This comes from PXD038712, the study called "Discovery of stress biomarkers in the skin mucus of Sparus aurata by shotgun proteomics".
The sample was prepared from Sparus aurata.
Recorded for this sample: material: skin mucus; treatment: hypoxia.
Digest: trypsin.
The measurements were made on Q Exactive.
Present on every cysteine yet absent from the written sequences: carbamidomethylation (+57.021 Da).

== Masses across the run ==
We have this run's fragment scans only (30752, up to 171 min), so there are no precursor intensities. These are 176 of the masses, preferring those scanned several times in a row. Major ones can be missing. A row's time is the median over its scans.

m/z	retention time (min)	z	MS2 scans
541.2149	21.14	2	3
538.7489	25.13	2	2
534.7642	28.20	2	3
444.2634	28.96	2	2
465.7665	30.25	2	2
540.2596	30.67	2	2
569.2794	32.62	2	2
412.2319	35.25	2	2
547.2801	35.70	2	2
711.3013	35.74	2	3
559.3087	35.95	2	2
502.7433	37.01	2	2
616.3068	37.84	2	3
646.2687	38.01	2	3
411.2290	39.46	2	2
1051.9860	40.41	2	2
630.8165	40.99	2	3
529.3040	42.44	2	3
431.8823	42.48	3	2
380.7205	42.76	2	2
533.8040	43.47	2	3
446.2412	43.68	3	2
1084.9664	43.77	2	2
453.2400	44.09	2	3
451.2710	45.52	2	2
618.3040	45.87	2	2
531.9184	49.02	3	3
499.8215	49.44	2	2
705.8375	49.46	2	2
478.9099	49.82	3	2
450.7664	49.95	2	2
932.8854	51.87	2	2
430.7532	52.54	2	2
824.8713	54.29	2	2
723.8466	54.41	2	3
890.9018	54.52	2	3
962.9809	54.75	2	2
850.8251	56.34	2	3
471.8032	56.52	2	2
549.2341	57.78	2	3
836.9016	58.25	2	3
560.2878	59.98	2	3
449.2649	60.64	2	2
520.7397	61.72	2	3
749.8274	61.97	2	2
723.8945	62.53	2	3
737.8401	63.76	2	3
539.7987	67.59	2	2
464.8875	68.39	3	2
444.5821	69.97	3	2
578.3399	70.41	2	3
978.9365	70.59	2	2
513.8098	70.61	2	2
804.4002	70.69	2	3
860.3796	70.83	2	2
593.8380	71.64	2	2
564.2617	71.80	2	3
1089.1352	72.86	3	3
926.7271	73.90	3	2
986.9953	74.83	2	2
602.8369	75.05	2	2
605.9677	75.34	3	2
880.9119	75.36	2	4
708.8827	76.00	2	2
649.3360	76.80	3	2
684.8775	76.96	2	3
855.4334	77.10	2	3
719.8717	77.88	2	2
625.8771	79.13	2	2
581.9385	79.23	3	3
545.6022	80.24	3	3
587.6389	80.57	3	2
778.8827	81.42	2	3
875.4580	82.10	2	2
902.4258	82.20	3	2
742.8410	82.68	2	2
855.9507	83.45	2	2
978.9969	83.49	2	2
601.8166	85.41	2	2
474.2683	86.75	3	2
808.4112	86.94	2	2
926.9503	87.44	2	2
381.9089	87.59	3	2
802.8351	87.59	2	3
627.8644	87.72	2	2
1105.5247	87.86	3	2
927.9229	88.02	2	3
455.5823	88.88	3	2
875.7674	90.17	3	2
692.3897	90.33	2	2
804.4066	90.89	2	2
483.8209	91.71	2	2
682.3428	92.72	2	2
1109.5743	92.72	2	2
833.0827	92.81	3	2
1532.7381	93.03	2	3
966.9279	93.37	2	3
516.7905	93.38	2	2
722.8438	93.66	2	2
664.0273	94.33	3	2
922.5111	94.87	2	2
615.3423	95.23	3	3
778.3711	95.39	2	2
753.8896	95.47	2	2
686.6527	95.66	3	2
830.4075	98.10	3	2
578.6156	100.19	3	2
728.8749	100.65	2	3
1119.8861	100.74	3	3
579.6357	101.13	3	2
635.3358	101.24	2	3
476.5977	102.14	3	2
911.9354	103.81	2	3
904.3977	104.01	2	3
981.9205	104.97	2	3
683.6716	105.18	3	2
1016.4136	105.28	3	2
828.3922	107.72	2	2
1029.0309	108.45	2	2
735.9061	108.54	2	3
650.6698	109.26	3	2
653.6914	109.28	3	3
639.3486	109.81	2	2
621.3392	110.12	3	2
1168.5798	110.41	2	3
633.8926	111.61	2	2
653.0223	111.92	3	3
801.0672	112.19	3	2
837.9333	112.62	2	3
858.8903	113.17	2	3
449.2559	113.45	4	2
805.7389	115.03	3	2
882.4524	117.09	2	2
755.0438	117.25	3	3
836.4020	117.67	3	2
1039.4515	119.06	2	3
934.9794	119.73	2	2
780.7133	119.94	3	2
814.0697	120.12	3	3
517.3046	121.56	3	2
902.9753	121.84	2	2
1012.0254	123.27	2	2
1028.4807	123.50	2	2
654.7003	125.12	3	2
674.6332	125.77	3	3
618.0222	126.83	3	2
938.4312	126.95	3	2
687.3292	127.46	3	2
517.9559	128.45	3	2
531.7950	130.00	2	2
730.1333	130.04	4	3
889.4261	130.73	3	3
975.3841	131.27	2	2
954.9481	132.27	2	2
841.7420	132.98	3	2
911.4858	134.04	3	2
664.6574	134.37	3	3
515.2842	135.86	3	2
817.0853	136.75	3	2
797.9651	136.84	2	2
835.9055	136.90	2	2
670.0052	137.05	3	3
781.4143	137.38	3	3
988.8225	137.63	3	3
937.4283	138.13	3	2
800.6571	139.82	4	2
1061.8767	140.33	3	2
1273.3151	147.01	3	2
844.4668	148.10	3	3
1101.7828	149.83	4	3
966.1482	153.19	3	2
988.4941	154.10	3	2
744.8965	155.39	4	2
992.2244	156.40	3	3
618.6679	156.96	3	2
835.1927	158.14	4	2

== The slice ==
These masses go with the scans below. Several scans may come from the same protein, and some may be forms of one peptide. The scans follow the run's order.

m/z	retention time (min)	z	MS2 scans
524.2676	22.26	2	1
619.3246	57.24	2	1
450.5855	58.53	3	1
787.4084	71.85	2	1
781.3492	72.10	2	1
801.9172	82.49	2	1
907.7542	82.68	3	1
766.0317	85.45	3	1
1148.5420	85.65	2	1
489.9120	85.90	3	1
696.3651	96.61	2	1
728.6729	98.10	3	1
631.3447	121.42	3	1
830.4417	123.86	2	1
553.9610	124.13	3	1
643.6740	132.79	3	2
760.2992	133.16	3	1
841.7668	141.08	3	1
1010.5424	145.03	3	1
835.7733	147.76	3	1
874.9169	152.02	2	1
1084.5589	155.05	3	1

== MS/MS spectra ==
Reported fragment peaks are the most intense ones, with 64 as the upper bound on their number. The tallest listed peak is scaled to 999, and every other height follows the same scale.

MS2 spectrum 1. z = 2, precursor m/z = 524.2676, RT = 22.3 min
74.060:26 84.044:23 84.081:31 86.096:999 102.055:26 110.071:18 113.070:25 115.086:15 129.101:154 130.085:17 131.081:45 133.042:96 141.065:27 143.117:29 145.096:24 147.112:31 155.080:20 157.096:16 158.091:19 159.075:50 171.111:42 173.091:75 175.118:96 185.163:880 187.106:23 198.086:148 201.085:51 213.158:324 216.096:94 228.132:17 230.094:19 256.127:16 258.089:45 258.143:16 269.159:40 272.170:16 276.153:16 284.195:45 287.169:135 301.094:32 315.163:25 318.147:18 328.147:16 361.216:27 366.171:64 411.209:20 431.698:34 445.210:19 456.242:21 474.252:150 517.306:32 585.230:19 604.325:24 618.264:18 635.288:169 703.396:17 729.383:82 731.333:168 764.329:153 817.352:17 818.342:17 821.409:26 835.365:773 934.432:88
Assignments:
imm(L/I) 86.10
a(2) 185.16
y(7) 835.37
b(2) 213.16
y(5) 635.29
y(6) 764.33
y(1) 175.12
imm(C(cam)) 133.04
y(8) 934.43
internal AE-CO 173.09
internal AE 201.09
b(3) 284.20
internal VA 171.11
internal VA-CO 143.12
y(3) 361.22
imm(E) 102.06
internal SV 187.11
imm(E-H2O) 84.04
y(1)-NH3 158.09
y(5)-NH3 618.26
y(5)(2+) 318.15
y(7)-H2O 817.35
y(7)-NH3 818.34
Peptide matches:
- IVAECNSVR - 99%

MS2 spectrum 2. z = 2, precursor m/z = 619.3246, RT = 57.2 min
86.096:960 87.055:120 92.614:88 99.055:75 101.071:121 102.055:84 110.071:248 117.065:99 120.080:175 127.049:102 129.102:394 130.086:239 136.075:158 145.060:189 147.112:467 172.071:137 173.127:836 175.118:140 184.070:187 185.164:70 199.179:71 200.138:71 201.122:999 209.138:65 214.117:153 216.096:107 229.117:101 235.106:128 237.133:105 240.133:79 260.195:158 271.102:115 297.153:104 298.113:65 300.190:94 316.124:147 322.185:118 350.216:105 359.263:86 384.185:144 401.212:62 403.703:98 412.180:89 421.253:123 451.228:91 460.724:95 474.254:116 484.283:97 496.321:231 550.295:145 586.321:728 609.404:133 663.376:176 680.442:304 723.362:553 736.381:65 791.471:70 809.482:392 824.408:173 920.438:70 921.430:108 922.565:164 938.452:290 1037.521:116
Assignments:
b(2) 201.12
imm(L/I) 86.10
a(2) 173.13
y(7) 723.36
y(1) 147.11
y(1)-H2O 129.10
y(9) 938.45
y(1)-NH3 130.09
imm(F) 120.08
y(8) 824.41
internal VN 214.12
internal SF 235.11
imm(N) 87.06
y(10) 1037.52
y(9)-NH3 921.43
internal NT 216.10
y(8)-H2O(2+) 403.70
y(9)-H2O(2+) 460.72
b(3) 300.19
y(2)-H2O 200.14
y(9)-H2O 920.44
Peptide matches:
- SLVNTPSSFSAK - 90%

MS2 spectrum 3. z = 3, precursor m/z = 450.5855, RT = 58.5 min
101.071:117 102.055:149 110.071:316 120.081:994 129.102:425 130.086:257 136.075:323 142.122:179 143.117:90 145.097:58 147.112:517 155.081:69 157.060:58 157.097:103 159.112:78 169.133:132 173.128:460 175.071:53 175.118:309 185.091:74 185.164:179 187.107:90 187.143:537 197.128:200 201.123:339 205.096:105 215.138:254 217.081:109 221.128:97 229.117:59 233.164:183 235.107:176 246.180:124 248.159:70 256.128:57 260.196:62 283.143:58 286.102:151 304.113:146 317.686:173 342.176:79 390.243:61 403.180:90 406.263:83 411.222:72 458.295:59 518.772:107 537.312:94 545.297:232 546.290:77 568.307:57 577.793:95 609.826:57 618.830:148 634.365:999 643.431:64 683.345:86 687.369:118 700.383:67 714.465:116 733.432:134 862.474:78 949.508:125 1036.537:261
Assignments:
y(5) 634.37
imm(F) 120.08
a(2) 187.14
internal TV-CO 173.13
internal TV 201.12
y(1) 175.12
y(9) 1036.54
b(2) 215.14
b(2)-H2O 197.13
internal FS 235.11
y(5)(2+) 317.69
internal SSE-H2O 286.10
imm(E) 102.06
y(11)(2+) 618.83
internal SSE 304.11
y(6) 733.43
y(8) 949.51
internal SE 217.08
y(9)(2+) 518.77
y(4) 537.31
internal VS 187.11
internal VSSE 403.18
y(7) 862.47
internal VS-CO 159.11
y(3) 390.24
internal EV 229.12
internal SS-H2O 157.06
y(10)(2+) 568.31
y(11)-H2O(2+) 609.83
internal SS 175.07
Peptide matches:
- ITVSSEVPFSKR - 99%

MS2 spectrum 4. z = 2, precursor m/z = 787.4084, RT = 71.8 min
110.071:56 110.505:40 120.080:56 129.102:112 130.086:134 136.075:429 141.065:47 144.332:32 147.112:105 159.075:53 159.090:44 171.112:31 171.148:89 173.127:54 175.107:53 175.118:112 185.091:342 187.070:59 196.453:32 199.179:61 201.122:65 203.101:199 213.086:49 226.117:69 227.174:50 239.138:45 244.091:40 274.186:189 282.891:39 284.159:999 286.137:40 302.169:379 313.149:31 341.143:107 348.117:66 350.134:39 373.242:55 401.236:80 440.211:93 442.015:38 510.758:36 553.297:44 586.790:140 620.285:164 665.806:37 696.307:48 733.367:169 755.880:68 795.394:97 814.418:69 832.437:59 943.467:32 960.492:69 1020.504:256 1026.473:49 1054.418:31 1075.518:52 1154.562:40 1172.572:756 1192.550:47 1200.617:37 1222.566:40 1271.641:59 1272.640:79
Assignments: nothing assigned
Peptide matches: no confident match

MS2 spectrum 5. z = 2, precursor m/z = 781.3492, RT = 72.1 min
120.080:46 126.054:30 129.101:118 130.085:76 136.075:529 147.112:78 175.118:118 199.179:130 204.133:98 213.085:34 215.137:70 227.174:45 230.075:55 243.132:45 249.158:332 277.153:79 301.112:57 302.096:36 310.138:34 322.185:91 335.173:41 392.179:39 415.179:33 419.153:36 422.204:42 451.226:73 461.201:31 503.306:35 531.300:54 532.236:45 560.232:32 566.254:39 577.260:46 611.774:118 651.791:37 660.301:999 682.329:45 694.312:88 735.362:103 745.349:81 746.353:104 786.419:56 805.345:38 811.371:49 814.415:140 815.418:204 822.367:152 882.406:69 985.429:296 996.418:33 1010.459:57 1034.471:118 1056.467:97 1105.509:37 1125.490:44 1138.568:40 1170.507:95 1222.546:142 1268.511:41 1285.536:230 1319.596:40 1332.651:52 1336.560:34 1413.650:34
Assignments:
imm(Y) 136.08
a(2) 249.16
y(7) 985.43
y(10) 1285.54
y(6) 822.37
y(1) 175.12
y(8) 1056.47
y(9) 1170.51
y(2) 322.19
y(5) 694.31
b(2) 277.15
y(3) 451.23
internal DNA 301.11
b(5) 577.26
imm(F) 120.08
y(10)-NH3 1268.51
y(4) 566.25
b(3) 392.18
y(6)-NH3 805.35
b(5)-NH3 560.23
Peptide matches:
- YLDNAYQQDEFR - 99%

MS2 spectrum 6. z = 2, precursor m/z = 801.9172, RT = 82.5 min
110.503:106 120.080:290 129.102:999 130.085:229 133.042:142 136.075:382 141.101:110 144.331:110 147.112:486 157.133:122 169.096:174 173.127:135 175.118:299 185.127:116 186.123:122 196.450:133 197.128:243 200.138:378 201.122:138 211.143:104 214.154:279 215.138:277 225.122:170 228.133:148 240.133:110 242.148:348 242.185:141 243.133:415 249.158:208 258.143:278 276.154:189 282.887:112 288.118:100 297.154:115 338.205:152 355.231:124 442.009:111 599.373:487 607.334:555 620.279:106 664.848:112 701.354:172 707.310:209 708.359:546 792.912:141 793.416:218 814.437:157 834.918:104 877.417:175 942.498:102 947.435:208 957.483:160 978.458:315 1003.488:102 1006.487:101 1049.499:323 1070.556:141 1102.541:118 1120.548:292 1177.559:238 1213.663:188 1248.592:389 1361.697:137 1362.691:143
Assignments:
y(12) 1248.59
b(2) 242.15
y(10) 1049.50
y(9) 978.46
y(1) 175.12
a(2) 214.15
internal GLS 258.14
y(11) 1177.56
prec-H2O(2+) M+1 793.42
y(6) 707.31
y(8) 877.42
b(2)-NH3 225.12
b(3)-NH3 338.21
prec-H2O(2+) 792.91
b(3) 355.23
internal GLS-H2O 240.13
y(5) 620.28
internal SAE 288.12
Peptide matches:
- QLIAQATGLSAENMR - 98%

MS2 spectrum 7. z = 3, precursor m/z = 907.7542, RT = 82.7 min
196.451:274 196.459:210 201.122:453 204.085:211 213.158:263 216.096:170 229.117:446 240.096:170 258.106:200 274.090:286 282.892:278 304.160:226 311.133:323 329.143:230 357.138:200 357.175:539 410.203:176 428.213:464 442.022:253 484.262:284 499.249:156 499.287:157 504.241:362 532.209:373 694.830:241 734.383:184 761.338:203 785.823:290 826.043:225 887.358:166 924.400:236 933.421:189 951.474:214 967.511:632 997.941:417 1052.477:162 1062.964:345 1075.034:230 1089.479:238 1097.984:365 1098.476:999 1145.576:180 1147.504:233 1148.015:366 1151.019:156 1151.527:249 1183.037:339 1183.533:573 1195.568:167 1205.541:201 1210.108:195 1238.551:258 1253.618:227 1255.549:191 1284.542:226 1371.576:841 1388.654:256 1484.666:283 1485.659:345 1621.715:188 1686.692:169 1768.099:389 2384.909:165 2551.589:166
Assignments:
y(11) 1371.58
y(21)(2+) M+1 1183.53
b(3) 357.18
b(4) 428.21
a(2) 201.12
b(2) 229.12
y(17)(2+) 997.94
y(20)(2+) M+1 1148.02
y(19)(2+) 1097.98
y(4) 504.24
y(12) M+1 1485.66
y(21)(2+) 1183.04
internal EQA-H2O 311.13
y(12) 1484.67
y(22)-NH3(2+) 1238.55
y(19)-NH3(2+) 1089.48
y(7) 924.40
y(20)(2+) 1147.50
internal EQA 329.14
y(2) 304.16
y(10) 1284.54
y(6) 761.34
y(13) 1621.72
b(4)-H2O 410.20
Peptide matches:
- VEQAVAESGTQHLSCSLYQEAEER - 99%

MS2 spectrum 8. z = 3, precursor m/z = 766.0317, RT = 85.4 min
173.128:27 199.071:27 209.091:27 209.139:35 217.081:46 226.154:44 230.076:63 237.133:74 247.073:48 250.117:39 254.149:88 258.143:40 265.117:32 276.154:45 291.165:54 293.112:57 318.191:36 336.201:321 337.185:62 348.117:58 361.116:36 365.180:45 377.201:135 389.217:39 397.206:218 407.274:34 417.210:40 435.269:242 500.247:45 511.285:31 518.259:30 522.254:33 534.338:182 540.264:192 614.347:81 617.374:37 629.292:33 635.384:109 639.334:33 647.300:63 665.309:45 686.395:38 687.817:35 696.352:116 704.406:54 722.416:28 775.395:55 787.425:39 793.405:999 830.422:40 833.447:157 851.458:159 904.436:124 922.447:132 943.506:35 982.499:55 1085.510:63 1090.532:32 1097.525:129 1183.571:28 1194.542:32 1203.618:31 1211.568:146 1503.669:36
Assignments:
y(7) 793.41
b(3) 336.20
b(4) 435.27
y(7)(2+) 397.21
y(4) 540.26
b(5) 534.34
b(8) 851.46
b(8)-H2O 833.45
b(11) 1211.57
y(3) 377.20
y(8) 922.45
b(10) 1097.53
y(8)-H2O 904.44
y(6) 696.35
b(6) 635.38
internal PGV 254.15
internal VH 237.13
y(9) 1085.51
internal DN 230.08
internal PGVYTE 647.30
internal YE 293.11
y(7)-H2O 775.40
b(9) 982.50
b(7)-H2O 704.41
internal MD 247.07
internal SE 217.08
y(2) 276.15
internal PGVY 417.21
y(2)-H2O 258.14
b(6)-H2O 617.37
internal MDN 361.12
b(13) 1503.67
internal VH-CO 209.14
b(12)(2+) 687.82
a(4) 407.27
y(5) 639.33
y(4)-H2O 522.25
internal YT 265.12
b(11)-NH3 1194.54
internal PGVYT 518.26
b(7) 722.42
a(11) 1183.57
internal SE-H2O 199.07
Peptide matches:
- VVHVVTSEMDNYEPGVYTEK - 99%

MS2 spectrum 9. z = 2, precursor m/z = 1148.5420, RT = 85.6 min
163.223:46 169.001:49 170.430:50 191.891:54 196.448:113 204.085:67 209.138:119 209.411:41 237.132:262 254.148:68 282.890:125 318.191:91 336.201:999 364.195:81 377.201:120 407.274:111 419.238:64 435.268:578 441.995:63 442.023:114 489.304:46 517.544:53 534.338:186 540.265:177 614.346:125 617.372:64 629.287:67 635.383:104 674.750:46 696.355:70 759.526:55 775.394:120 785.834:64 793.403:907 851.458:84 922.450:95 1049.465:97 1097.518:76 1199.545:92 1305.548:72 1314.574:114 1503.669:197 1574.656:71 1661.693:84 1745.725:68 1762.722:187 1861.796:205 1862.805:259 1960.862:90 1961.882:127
The same neutral mass as scan 8, in a different charge state and at about the same time. The peaks in common include that scan's b(8), b(10), b(13), y(3), y(4), y(6), y(7) and y(8).
Assignments:
b(3) 336.20
y(7) 793.40
b(4) 435.27
internal VH 237.13
y(16) M+1 1862.81
y(16) 1861.80
b(13) 1503.67
y(15) 1762.72
b(5) 534.34
y(4) 540.27
y(17) M+1 1961.88
y(3) 377.20
y(7)-H2O 775.39
internal VH-CO 209.14
y(11) 1314.57
a(4) 407.27
b(6) 635.38
y(18)(2+) 1049.47
y(8) 922.45
y(10) 1199.55
b(3)-H2O 318.19
y(17) 1960.86
b(8) 851.46
y(14) 1661.69
b(10) 1097.52
y(13) 1574.66
y(6) 696.36
y(15)-NH3 1745.73
internal PGV 254.15
b(6)-H2O 617.37
Peptide matches:
- VVHVVTSEMDNYEPGVYTEK - 99%

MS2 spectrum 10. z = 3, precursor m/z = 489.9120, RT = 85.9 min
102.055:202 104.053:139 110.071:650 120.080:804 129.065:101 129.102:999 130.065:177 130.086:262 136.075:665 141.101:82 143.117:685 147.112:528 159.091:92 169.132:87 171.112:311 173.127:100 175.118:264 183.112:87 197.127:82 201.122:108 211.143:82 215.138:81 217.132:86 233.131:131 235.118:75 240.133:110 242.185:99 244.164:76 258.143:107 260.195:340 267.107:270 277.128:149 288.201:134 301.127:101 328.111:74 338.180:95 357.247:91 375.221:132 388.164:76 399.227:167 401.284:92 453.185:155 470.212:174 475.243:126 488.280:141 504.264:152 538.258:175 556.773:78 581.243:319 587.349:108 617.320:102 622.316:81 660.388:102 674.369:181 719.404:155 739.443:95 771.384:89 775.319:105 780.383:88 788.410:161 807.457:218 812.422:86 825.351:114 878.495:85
Assignments:
y(1)-H2O 129.10
imm(H) 110.07
y(1) 147.11
y(2) 260.20
b(4) 581.24
b(2) 267.11
y(1)-NH3 130.09
imm(E) 102.06
y(6) 674.37
y(7) 788.41
b(3) 453.19
y(4) 504.26
y(3) 375.22
y(2)-H2O 242.19
imm(W) 159.09
y(7)-NH3 771.38
Peptide matches:
- HEWQVNGLEDLK - 99%

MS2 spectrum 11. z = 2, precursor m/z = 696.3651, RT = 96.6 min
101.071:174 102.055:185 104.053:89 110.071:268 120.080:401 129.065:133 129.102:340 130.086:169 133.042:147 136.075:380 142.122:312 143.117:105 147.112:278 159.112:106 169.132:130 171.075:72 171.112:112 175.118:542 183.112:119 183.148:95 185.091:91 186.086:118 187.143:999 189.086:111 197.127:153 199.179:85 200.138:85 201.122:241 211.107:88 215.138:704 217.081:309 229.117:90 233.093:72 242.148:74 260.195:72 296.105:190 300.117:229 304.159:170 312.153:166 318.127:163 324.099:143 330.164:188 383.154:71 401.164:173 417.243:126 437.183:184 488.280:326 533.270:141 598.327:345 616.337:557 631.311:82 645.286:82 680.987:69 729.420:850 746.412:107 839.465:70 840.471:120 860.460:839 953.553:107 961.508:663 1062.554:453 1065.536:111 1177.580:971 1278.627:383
Assignments:
a(2) 187.14
y(10) 1177.58
y(6) 729.42
y(7) 860.46
b(2) 215.14
y(8) 961.51
y(5) 616.34
y(1) 175.12
y(9) 1062.55
y(11) 1278.63
y(5)-H2O 598.33
y(4) 488.28
internal TD 217.08
internal TDT-H2O 300.12
b(3) 330.16
imm(E) 102.06
imm(Q) 101.07
y(2) 304.16
b(3)-H2O 312.15
internal TDT 318.13
b(2)-H2O 197.13
y(3) 417.24
internal TD-CO 189.09
imm(M) 104.05
b(6)-H2O 645.29
internal LQ 242.15
internal TM 233.09
Peptide matches:
- ITDTTMLQAIER - 99%

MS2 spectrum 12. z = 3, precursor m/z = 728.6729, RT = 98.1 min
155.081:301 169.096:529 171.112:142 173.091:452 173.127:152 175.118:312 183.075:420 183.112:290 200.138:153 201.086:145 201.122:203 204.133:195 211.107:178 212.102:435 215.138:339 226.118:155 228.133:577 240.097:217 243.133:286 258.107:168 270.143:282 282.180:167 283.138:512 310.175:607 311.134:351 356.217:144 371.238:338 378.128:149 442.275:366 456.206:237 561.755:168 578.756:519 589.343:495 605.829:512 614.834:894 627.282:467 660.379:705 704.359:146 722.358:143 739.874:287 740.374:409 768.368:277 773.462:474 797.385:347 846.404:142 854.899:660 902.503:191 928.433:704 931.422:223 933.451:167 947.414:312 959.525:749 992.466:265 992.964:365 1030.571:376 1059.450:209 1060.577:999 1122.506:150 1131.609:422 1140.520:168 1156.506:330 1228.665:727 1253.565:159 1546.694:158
Assignments:
y(15)(2+) 928.43
y(14)(2+) 854.90
y(2) 310.18
a(2) 173.09
b(2)-H2O 183.08
y(12)(2+) M+1 740.37
y(17)(2+) M+1 992.96
b(4)-H2O 311.13
y(13)(2+) 797.39
y(12)(2+) 739.87
y(17)(2+) 992.47
b(3)-H2O 240.10
y(3)-H2O(2+) 211.11
b(3) 258.11
internal FDD 378.13
y(11)(2+) 704.36
b(2) 201.09
Peptide matches:
- EAGAFDDAVEERVINEEYK - 90%

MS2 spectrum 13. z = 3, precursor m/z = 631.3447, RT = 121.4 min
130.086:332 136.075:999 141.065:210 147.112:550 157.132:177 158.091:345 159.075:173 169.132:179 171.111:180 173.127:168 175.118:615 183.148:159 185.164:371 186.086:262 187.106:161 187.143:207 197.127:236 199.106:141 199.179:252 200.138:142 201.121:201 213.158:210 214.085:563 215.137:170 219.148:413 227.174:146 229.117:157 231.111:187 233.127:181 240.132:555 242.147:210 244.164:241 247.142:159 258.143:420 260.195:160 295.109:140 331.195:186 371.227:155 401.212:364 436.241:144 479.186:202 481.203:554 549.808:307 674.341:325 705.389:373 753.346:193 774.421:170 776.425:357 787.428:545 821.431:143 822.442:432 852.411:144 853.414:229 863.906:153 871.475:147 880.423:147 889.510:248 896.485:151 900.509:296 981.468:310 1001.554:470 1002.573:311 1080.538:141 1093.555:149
Assignments: nothing assigned
Peptide matches: unassigned
Part of the spectrum fits: ASVILAGLGFSPK, 2+, precursor 630.37. Ions: y(1) 147.11, b(2) 159.08, y(2) 244.16, b(3) 258.14, y(3) 331.20, b(4) 371.23, y(7) 705.39, y(8) 776.43, y(9) 889.51

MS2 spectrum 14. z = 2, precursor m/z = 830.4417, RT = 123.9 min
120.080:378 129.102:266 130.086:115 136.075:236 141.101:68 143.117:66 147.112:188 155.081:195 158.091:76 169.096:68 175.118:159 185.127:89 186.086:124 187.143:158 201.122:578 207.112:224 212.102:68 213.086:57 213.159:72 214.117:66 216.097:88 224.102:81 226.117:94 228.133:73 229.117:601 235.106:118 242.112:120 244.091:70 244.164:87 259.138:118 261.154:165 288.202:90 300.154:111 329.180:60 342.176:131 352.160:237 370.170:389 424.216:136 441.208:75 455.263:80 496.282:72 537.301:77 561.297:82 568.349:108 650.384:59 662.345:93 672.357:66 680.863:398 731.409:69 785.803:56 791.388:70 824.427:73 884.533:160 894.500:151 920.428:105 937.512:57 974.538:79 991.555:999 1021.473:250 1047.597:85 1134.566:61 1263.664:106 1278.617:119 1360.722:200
Assignments:
y(8) 991.56
b(2) 229.12
a(2) 201.12
y(12)(2+) 680.86
internal PGSQ 370.17
imm(F) 120.08
y(1)-H2O 129.10
imm(Y) 136.08
y(12) 1360.72
internal PG 155.08
y(1) 147.11
y(2) 261.15
y(7) 894.50
y(3) 424.22
internal PGS 242.11
y(1)-NH3 130.09
b(3) 300.15
internal PPFLL 568.35
y(11) 1263.66
internal QP 226.12
internal LA 185.13
internal SQ 216.10
internal PGS-H2O 224.10
internal PPFL 455.26
y(8)-NH3 974.54
y(4) 537.30
y(8)(2+) 496.28
internal PPFLLY 731.41
internal AP-CO 141.10
internal AP 169.10
y(12)-NH3(2+) 672.36
y(5) 650.38
Peptide matches:
- DLAPGSQPPFLLYNK - 99%
Probable second peptide in the scan: SFFGSLTEETGSELR, 2+, precursor 830.40. Ions: y(1) 175.12, b(2) 235.11, y(2) 288.20, y(5) 561.30, y(6) 662.35, y(7) 791.39, y(8) 920.43, y(9) 1021.47, y(12) 1278.62

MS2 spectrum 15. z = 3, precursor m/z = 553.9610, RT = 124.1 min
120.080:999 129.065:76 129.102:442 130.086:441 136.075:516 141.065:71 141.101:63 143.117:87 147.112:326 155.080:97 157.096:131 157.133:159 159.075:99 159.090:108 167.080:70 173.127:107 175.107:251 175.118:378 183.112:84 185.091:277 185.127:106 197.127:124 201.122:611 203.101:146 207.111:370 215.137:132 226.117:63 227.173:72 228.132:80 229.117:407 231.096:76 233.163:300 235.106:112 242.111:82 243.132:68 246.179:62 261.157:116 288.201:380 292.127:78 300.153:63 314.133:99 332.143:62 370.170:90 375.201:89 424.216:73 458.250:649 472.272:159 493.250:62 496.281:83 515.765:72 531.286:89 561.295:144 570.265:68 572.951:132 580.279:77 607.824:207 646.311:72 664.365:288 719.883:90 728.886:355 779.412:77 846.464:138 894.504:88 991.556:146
Assignments:
y(7)(2+) 458.25
y(2) 288.20
y(1) 175.12
y(12)(2+) 728.89
y(11)(2+) 664.37
b(2)-H2O 185.09
a(2) 175.11
y(10)(2+) 607.82
b(2) 203.10
b(3)-H2O 314.13
y(12)-H2O(2+) 719.88
y(4) 531.29
y(13)(2+) 779.41
y(5) 646.31
y(8)(2+) 515.77
b(3) 332.14
Peptide matches:
- TTELAIDIRDNELR via the M+1 peak - 90%
Probable second peptide in the scan: DLAPGSQPPFLLYNK, 3+, precursor 553.96. Ions: y(1) 147.11, b(2) 229.12, b(3) 300.15, y(3) 424.22, y(7) 894.50, y(8) 991.56

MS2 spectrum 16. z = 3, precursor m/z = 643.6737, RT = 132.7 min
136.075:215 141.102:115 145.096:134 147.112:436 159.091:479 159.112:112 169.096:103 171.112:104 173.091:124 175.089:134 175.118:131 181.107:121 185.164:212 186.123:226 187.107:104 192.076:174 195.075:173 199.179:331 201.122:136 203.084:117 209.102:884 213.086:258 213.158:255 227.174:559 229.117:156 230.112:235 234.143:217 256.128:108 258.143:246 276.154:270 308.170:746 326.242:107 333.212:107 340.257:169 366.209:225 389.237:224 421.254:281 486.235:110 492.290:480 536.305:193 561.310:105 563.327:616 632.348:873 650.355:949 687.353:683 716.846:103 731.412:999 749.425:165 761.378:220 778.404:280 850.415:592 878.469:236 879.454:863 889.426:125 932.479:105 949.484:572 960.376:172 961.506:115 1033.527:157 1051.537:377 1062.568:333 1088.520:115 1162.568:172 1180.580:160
Assignments:
b(8)-H2O 731.41
b(7) 650.36
b(2) 209.10
b(7)-H2O 632.35
y(7) 879.45
b(3) 308.17
b(6) 563.33
b(5) 492.29
y(1) 147.11
y(9) 1051.54
b(4) 421.25
y(6) 778.40
y(2) 276.15
internal VL 213.16
y(2)-H2O 258.14
b(9) 878.47
internal TQ 230.11
b(8)-H2O(2+) 366.21
y(3) 389.24
y(6)-NH3 761.38
internal VL-CO 185.16
y(4) 536.31
y(10)-H2O 1162.57
b(8) 749.43
y(10) 1180.58
y(9)-H2O 1033.53
internal VE 229.12
internal VE-CO 201.12
internal TA-CO 145.10
internal TA 173.09
a(2) 181.11
b(10)-H2O 961.51
internal SV-CO 159.11
y(8)-H2O 932.48
internal SV 187.11
internal SV-H2O 169.10
Peptide matches:
- AHVLAASVETATQNFLEK - 98%

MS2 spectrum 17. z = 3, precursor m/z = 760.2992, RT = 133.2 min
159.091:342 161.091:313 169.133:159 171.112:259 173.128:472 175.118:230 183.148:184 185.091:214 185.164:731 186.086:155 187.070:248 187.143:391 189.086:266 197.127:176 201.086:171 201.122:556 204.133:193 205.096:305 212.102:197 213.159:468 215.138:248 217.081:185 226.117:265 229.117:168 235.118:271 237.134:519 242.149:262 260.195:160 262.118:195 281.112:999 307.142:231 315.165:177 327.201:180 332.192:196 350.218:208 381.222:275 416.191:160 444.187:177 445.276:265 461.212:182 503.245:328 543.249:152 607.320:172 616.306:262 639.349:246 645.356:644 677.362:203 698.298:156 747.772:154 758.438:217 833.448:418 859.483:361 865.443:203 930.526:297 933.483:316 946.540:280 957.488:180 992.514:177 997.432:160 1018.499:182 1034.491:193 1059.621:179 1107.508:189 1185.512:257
Assignments:
y(2) 281.11
b(6)-H2O 698.30
Peptide matches:
- EEAKEESEESDDDMGFGLFD - 60%
- another sequence or form - 40%

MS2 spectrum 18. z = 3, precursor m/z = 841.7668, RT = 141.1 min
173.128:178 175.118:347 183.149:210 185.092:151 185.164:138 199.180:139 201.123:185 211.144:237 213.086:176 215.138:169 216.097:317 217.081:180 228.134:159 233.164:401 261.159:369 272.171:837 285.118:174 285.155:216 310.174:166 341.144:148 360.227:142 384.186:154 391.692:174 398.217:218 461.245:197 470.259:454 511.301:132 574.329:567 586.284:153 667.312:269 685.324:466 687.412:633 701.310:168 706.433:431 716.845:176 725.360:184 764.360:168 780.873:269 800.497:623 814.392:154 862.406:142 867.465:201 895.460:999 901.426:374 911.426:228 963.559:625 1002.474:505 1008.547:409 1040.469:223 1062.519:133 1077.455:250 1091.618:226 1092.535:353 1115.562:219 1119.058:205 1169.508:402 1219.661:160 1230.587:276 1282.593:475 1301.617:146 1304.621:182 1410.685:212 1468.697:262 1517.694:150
Assignments:
y(6) 687.41
y(8) 963.56
y(7) 800.50
y(5) 574.33
a(2) 233.16
b(2) 261.16
b(9) 1092.54
y(1) 175.12
b(13)(2+) 780.87
y(9) 1091.62
b(3) 398.22
y(4) 461.25
b(11) 1304.62
b(12)(2+) 716.85
internal PDQ 341.14
b(14)(2+) 862.41
b(4) 511.30
Peptide matches:
- FIHLLHSEDPDQQYLILNTAR - 90%

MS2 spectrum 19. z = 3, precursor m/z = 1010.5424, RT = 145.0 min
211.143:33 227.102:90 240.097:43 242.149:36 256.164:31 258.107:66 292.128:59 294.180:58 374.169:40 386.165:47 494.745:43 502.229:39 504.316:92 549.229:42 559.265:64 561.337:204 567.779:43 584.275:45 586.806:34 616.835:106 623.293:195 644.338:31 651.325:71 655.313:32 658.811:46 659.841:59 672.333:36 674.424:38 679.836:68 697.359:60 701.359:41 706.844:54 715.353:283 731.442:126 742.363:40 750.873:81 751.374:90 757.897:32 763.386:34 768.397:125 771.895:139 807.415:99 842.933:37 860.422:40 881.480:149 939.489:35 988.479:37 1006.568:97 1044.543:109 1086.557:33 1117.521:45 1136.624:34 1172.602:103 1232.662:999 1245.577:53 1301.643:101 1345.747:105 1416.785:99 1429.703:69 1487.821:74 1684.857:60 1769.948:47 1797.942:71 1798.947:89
Assignments:
y(11) 1232.66
b(12)(2+) 715.35
y(5) 561.34
b(8) 881.48
b(13)(2+) 771.90
y(7) 731.44
b(7) 768.40
b(9) 1044.54
y(11)(2+) 616.84
y(12) 1345.75
b(10) 1172.60
b(11) 1301.64
y(13) 1416.79
b(14)(2+) 807.42
y(9) 1006.57
y(4) 504.32
internal PE 227.10
b(7)-NH3 751.37
b(16) M+1 1798.95
y(14) 1487.82
b(16) 1797.94
b(11)(2+) 651.33
b(12) 1429.70
internal QE 258.11
internal PSRQDI 697.36
b(15) 1684.86
internal YQ 292.13
y(2) 294.18
b(12)-NH3(2+) 706.84
internal QEQ 386.17
a(16) 1769.95
internal PSRQD 584.28
internal QE-H2O 240.10
internal YQEQ 549.23
internal PEF 374.17
internal PEFQ 502.23
y(6) 674.42
b(15)(2+) 842.93
internal QL 242.15
internal PEFQGL 672.33
b(17)-NH3(2+) 939.49
b(10)(2+) 586.81
b(13)-NH3(2+) 763.39
internal IP 211.14
internal LAA 256.16
Peptide matches:
- LAPSRQDIYQEQLAAIPEFQGLGPLFK - 99%

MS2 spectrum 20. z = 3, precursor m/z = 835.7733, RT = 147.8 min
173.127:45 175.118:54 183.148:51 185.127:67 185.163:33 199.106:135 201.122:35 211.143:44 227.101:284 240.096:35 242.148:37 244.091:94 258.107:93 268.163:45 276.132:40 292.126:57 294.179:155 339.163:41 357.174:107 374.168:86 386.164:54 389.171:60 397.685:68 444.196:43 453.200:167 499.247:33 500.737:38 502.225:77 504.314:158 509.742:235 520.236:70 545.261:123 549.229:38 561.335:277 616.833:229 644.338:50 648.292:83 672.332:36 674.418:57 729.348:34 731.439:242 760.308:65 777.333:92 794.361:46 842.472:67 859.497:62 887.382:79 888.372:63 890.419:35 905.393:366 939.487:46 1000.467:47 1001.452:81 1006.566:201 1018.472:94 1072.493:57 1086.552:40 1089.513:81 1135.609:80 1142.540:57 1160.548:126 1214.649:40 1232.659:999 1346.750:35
Against scan 19, this peptide measures about 524.31 Da lighter. Recurring here: that scan's y(2), y(4), y(5), y(6), y(7), y(9), y(11) and y(11)(2+). Moved by the same mass: scan 19's b(7) to 244.09 (b(2) here), b(8) to 357.17 (b(3) here), b(9) to 520.24 (b(4) here), b(10) to 648.29 (b(5) here), b(11) to 777.33 (b(6) here).
Assignments:
y(11) 1232.66
b(7) 905.39
internal PE 227.10
y(5) 561.34
y(7) 731.44
y(11)(2+) 616.83
y(9) 1006.57
y(4) 504.31
y(2) 294.18
internal PE-CO 199.11
b(10) 1160.55
b(3) 357.17
b(2) 244.09
b(8) 1018.47
internal QE 258.11
b(6) 777.33
internal PEF 374.17
b(5) 648.29
b(9) 1089.51
b(8)-NH3 1001.45
y(10) 1135.61
b(7)-H2O 887.38
b(4)-H2O 502.23
b(4) 520.24
y(8)-NH3 842.47
internal LA 185.13
b(6)-NH3 760.31
b(7)-NH3 888.37
y(8) 859.50
y(6) 674.42
b(10)-H2O 1142.54
internal YQ 292.13
b(9)-NH3 1072.49
internal QEQ 386.16
internal IP-CO 183.15
b(8)-H2O 1000.47
internal LGP 268.16
internal IP 211.14
b(3)-H2O 339.16
internal FQ 276.13
y(11)-H2O 1214.65
internal YQEQ 549.23
internal QL 242.15
internal PEFQGL 672.33
internal QE-H2O 240.10
internal QEQL 499.25
Peptide matches:
- QDIYQEQLAAIPEFQGLGPLFK - 99%

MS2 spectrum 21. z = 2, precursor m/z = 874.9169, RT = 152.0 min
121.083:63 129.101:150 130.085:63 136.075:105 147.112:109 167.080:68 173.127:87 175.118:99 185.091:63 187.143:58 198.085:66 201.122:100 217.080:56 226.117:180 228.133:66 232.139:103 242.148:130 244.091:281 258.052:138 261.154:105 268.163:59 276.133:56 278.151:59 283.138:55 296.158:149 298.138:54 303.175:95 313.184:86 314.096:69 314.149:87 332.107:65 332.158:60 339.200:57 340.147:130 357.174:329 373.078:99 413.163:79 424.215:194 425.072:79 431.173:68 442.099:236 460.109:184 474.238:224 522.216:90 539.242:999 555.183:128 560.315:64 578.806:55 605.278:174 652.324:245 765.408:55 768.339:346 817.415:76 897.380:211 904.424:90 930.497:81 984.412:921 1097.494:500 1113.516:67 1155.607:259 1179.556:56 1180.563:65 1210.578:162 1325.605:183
Assignments:
b(5) 539.24
y(9) 984.41
y(10) 1097.49
y(7) 768.34
internal LQD 357.17
internal QD 244.09
b(6) 652.32
y(5) 474.24
y(8) 897.38
b(4) 424.22
y(12) 1325.61
y(6) 605.28
y(11) 1210.58
b(3) 296.16
internal LQ 242.15
imm(Y) 136.08
y(2) 232.14
internal LS 201.12
y(1) 175.12
y(3) 303.18
b(5)-NH3 522.22
internal LS-CO 173.13
internal ALQ 313.18
a(3) 268.16
b(3)-H2O 278.15
internal SE 217.08
b(7) 765.41
Peptide matches:
- (pyro)-QALQDLLSEYMGNAGR - 99%

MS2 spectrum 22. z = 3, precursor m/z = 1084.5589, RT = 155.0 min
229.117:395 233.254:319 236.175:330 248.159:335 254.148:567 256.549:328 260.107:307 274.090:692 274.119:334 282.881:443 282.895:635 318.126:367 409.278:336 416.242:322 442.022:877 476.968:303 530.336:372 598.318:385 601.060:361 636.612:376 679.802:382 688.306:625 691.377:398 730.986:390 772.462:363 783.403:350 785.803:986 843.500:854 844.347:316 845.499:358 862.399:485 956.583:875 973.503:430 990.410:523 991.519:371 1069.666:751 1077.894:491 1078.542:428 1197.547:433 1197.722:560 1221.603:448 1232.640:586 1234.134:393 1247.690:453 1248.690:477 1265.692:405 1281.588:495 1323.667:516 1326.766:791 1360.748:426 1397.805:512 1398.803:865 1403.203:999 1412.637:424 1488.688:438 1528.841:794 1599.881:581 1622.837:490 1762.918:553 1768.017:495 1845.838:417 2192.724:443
Assignments: nothing assigned
Peptide matches: unknown

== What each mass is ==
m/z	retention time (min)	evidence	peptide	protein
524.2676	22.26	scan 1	IVAECNSVR	ctnna1
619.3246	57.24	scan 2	SLVNTPSSFSAK	ANXA3
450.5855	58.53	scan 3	ITVSSEVPFSKR	Large ribosomal subunit protein eL22 (A0A671VHW6)
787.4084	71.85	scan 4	unknown	-
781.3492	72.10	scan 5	YLDNAYQQDEFR	CLIC3
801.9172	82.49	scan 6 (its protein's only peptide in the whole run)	QLIAQATGLSAENMR	USP47 (rests on one peptide)
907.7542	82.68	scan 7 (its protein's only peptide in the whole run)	VEQAVAESGTQHLSCSLYQEAEER	si:dkeyp-69e1.8 (rests on one peptide)
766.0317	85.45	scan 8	VVHVVTSEMDNYEPGVYTEK	ctnna1
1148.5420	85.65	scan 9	VVHVVTSEMDNYEPGVYTEK	ctnna1
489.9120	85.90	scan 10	HEWQVNGLEDLK	CFL1
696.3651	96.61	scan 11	ITDTTMLQAIER	COPG2
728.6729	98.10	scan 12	EAGAFDDAVEERVINEEYK	RBBP7
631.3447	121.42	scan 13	unknown	-
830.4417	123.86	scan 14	DLAPGSQPPFLLYNK	CLIC3
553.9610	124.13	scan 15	TTELAIDIRDNELR via the M+1 peak	scinla
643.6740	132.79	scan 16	AHVLAASVETATQNFLEK	ctnna1
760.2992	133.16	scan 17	EEAKEESEESDDDMGFGLFD (uncertain)	RPLP0, if the peptide is right
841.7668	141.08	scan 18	FIHLLHSEDPDQQYLILNTAR	VPS35
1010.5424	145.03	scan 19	LAPSRQDIYQEQLAAIPEFQGLGPLFK	COPG2
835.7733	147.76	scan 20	QDIYQEQLAAIPEFQGLGPLFK	COPG2
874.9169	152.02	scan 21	(pyro)-QALQDLLSEYMGNAGR	ctnna1
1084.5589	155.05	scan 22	unknown	-

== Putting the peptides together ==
- Scans 1, 8, 9, 16 and 21: 4 peptides of Catenin alpha-1 (ctnna1, A0A671TZE5). These scans cover residues 126-143, 401-425 and 620-639 of its 975 residues.
- Scans 5 and 14: 2 peptides of Chloride intracellular channel protein 2 (CLIC3, A0A671W8S0). These scans cover residues 56-70 and 206-217 of its 243 residues.
- Scans 11, 19 and 20: 3 peptides of Coatomer subunit gamma (COPG2, A0A671Z1E9). These scans cover residues 131-142 and 605-631 of its 873 residues.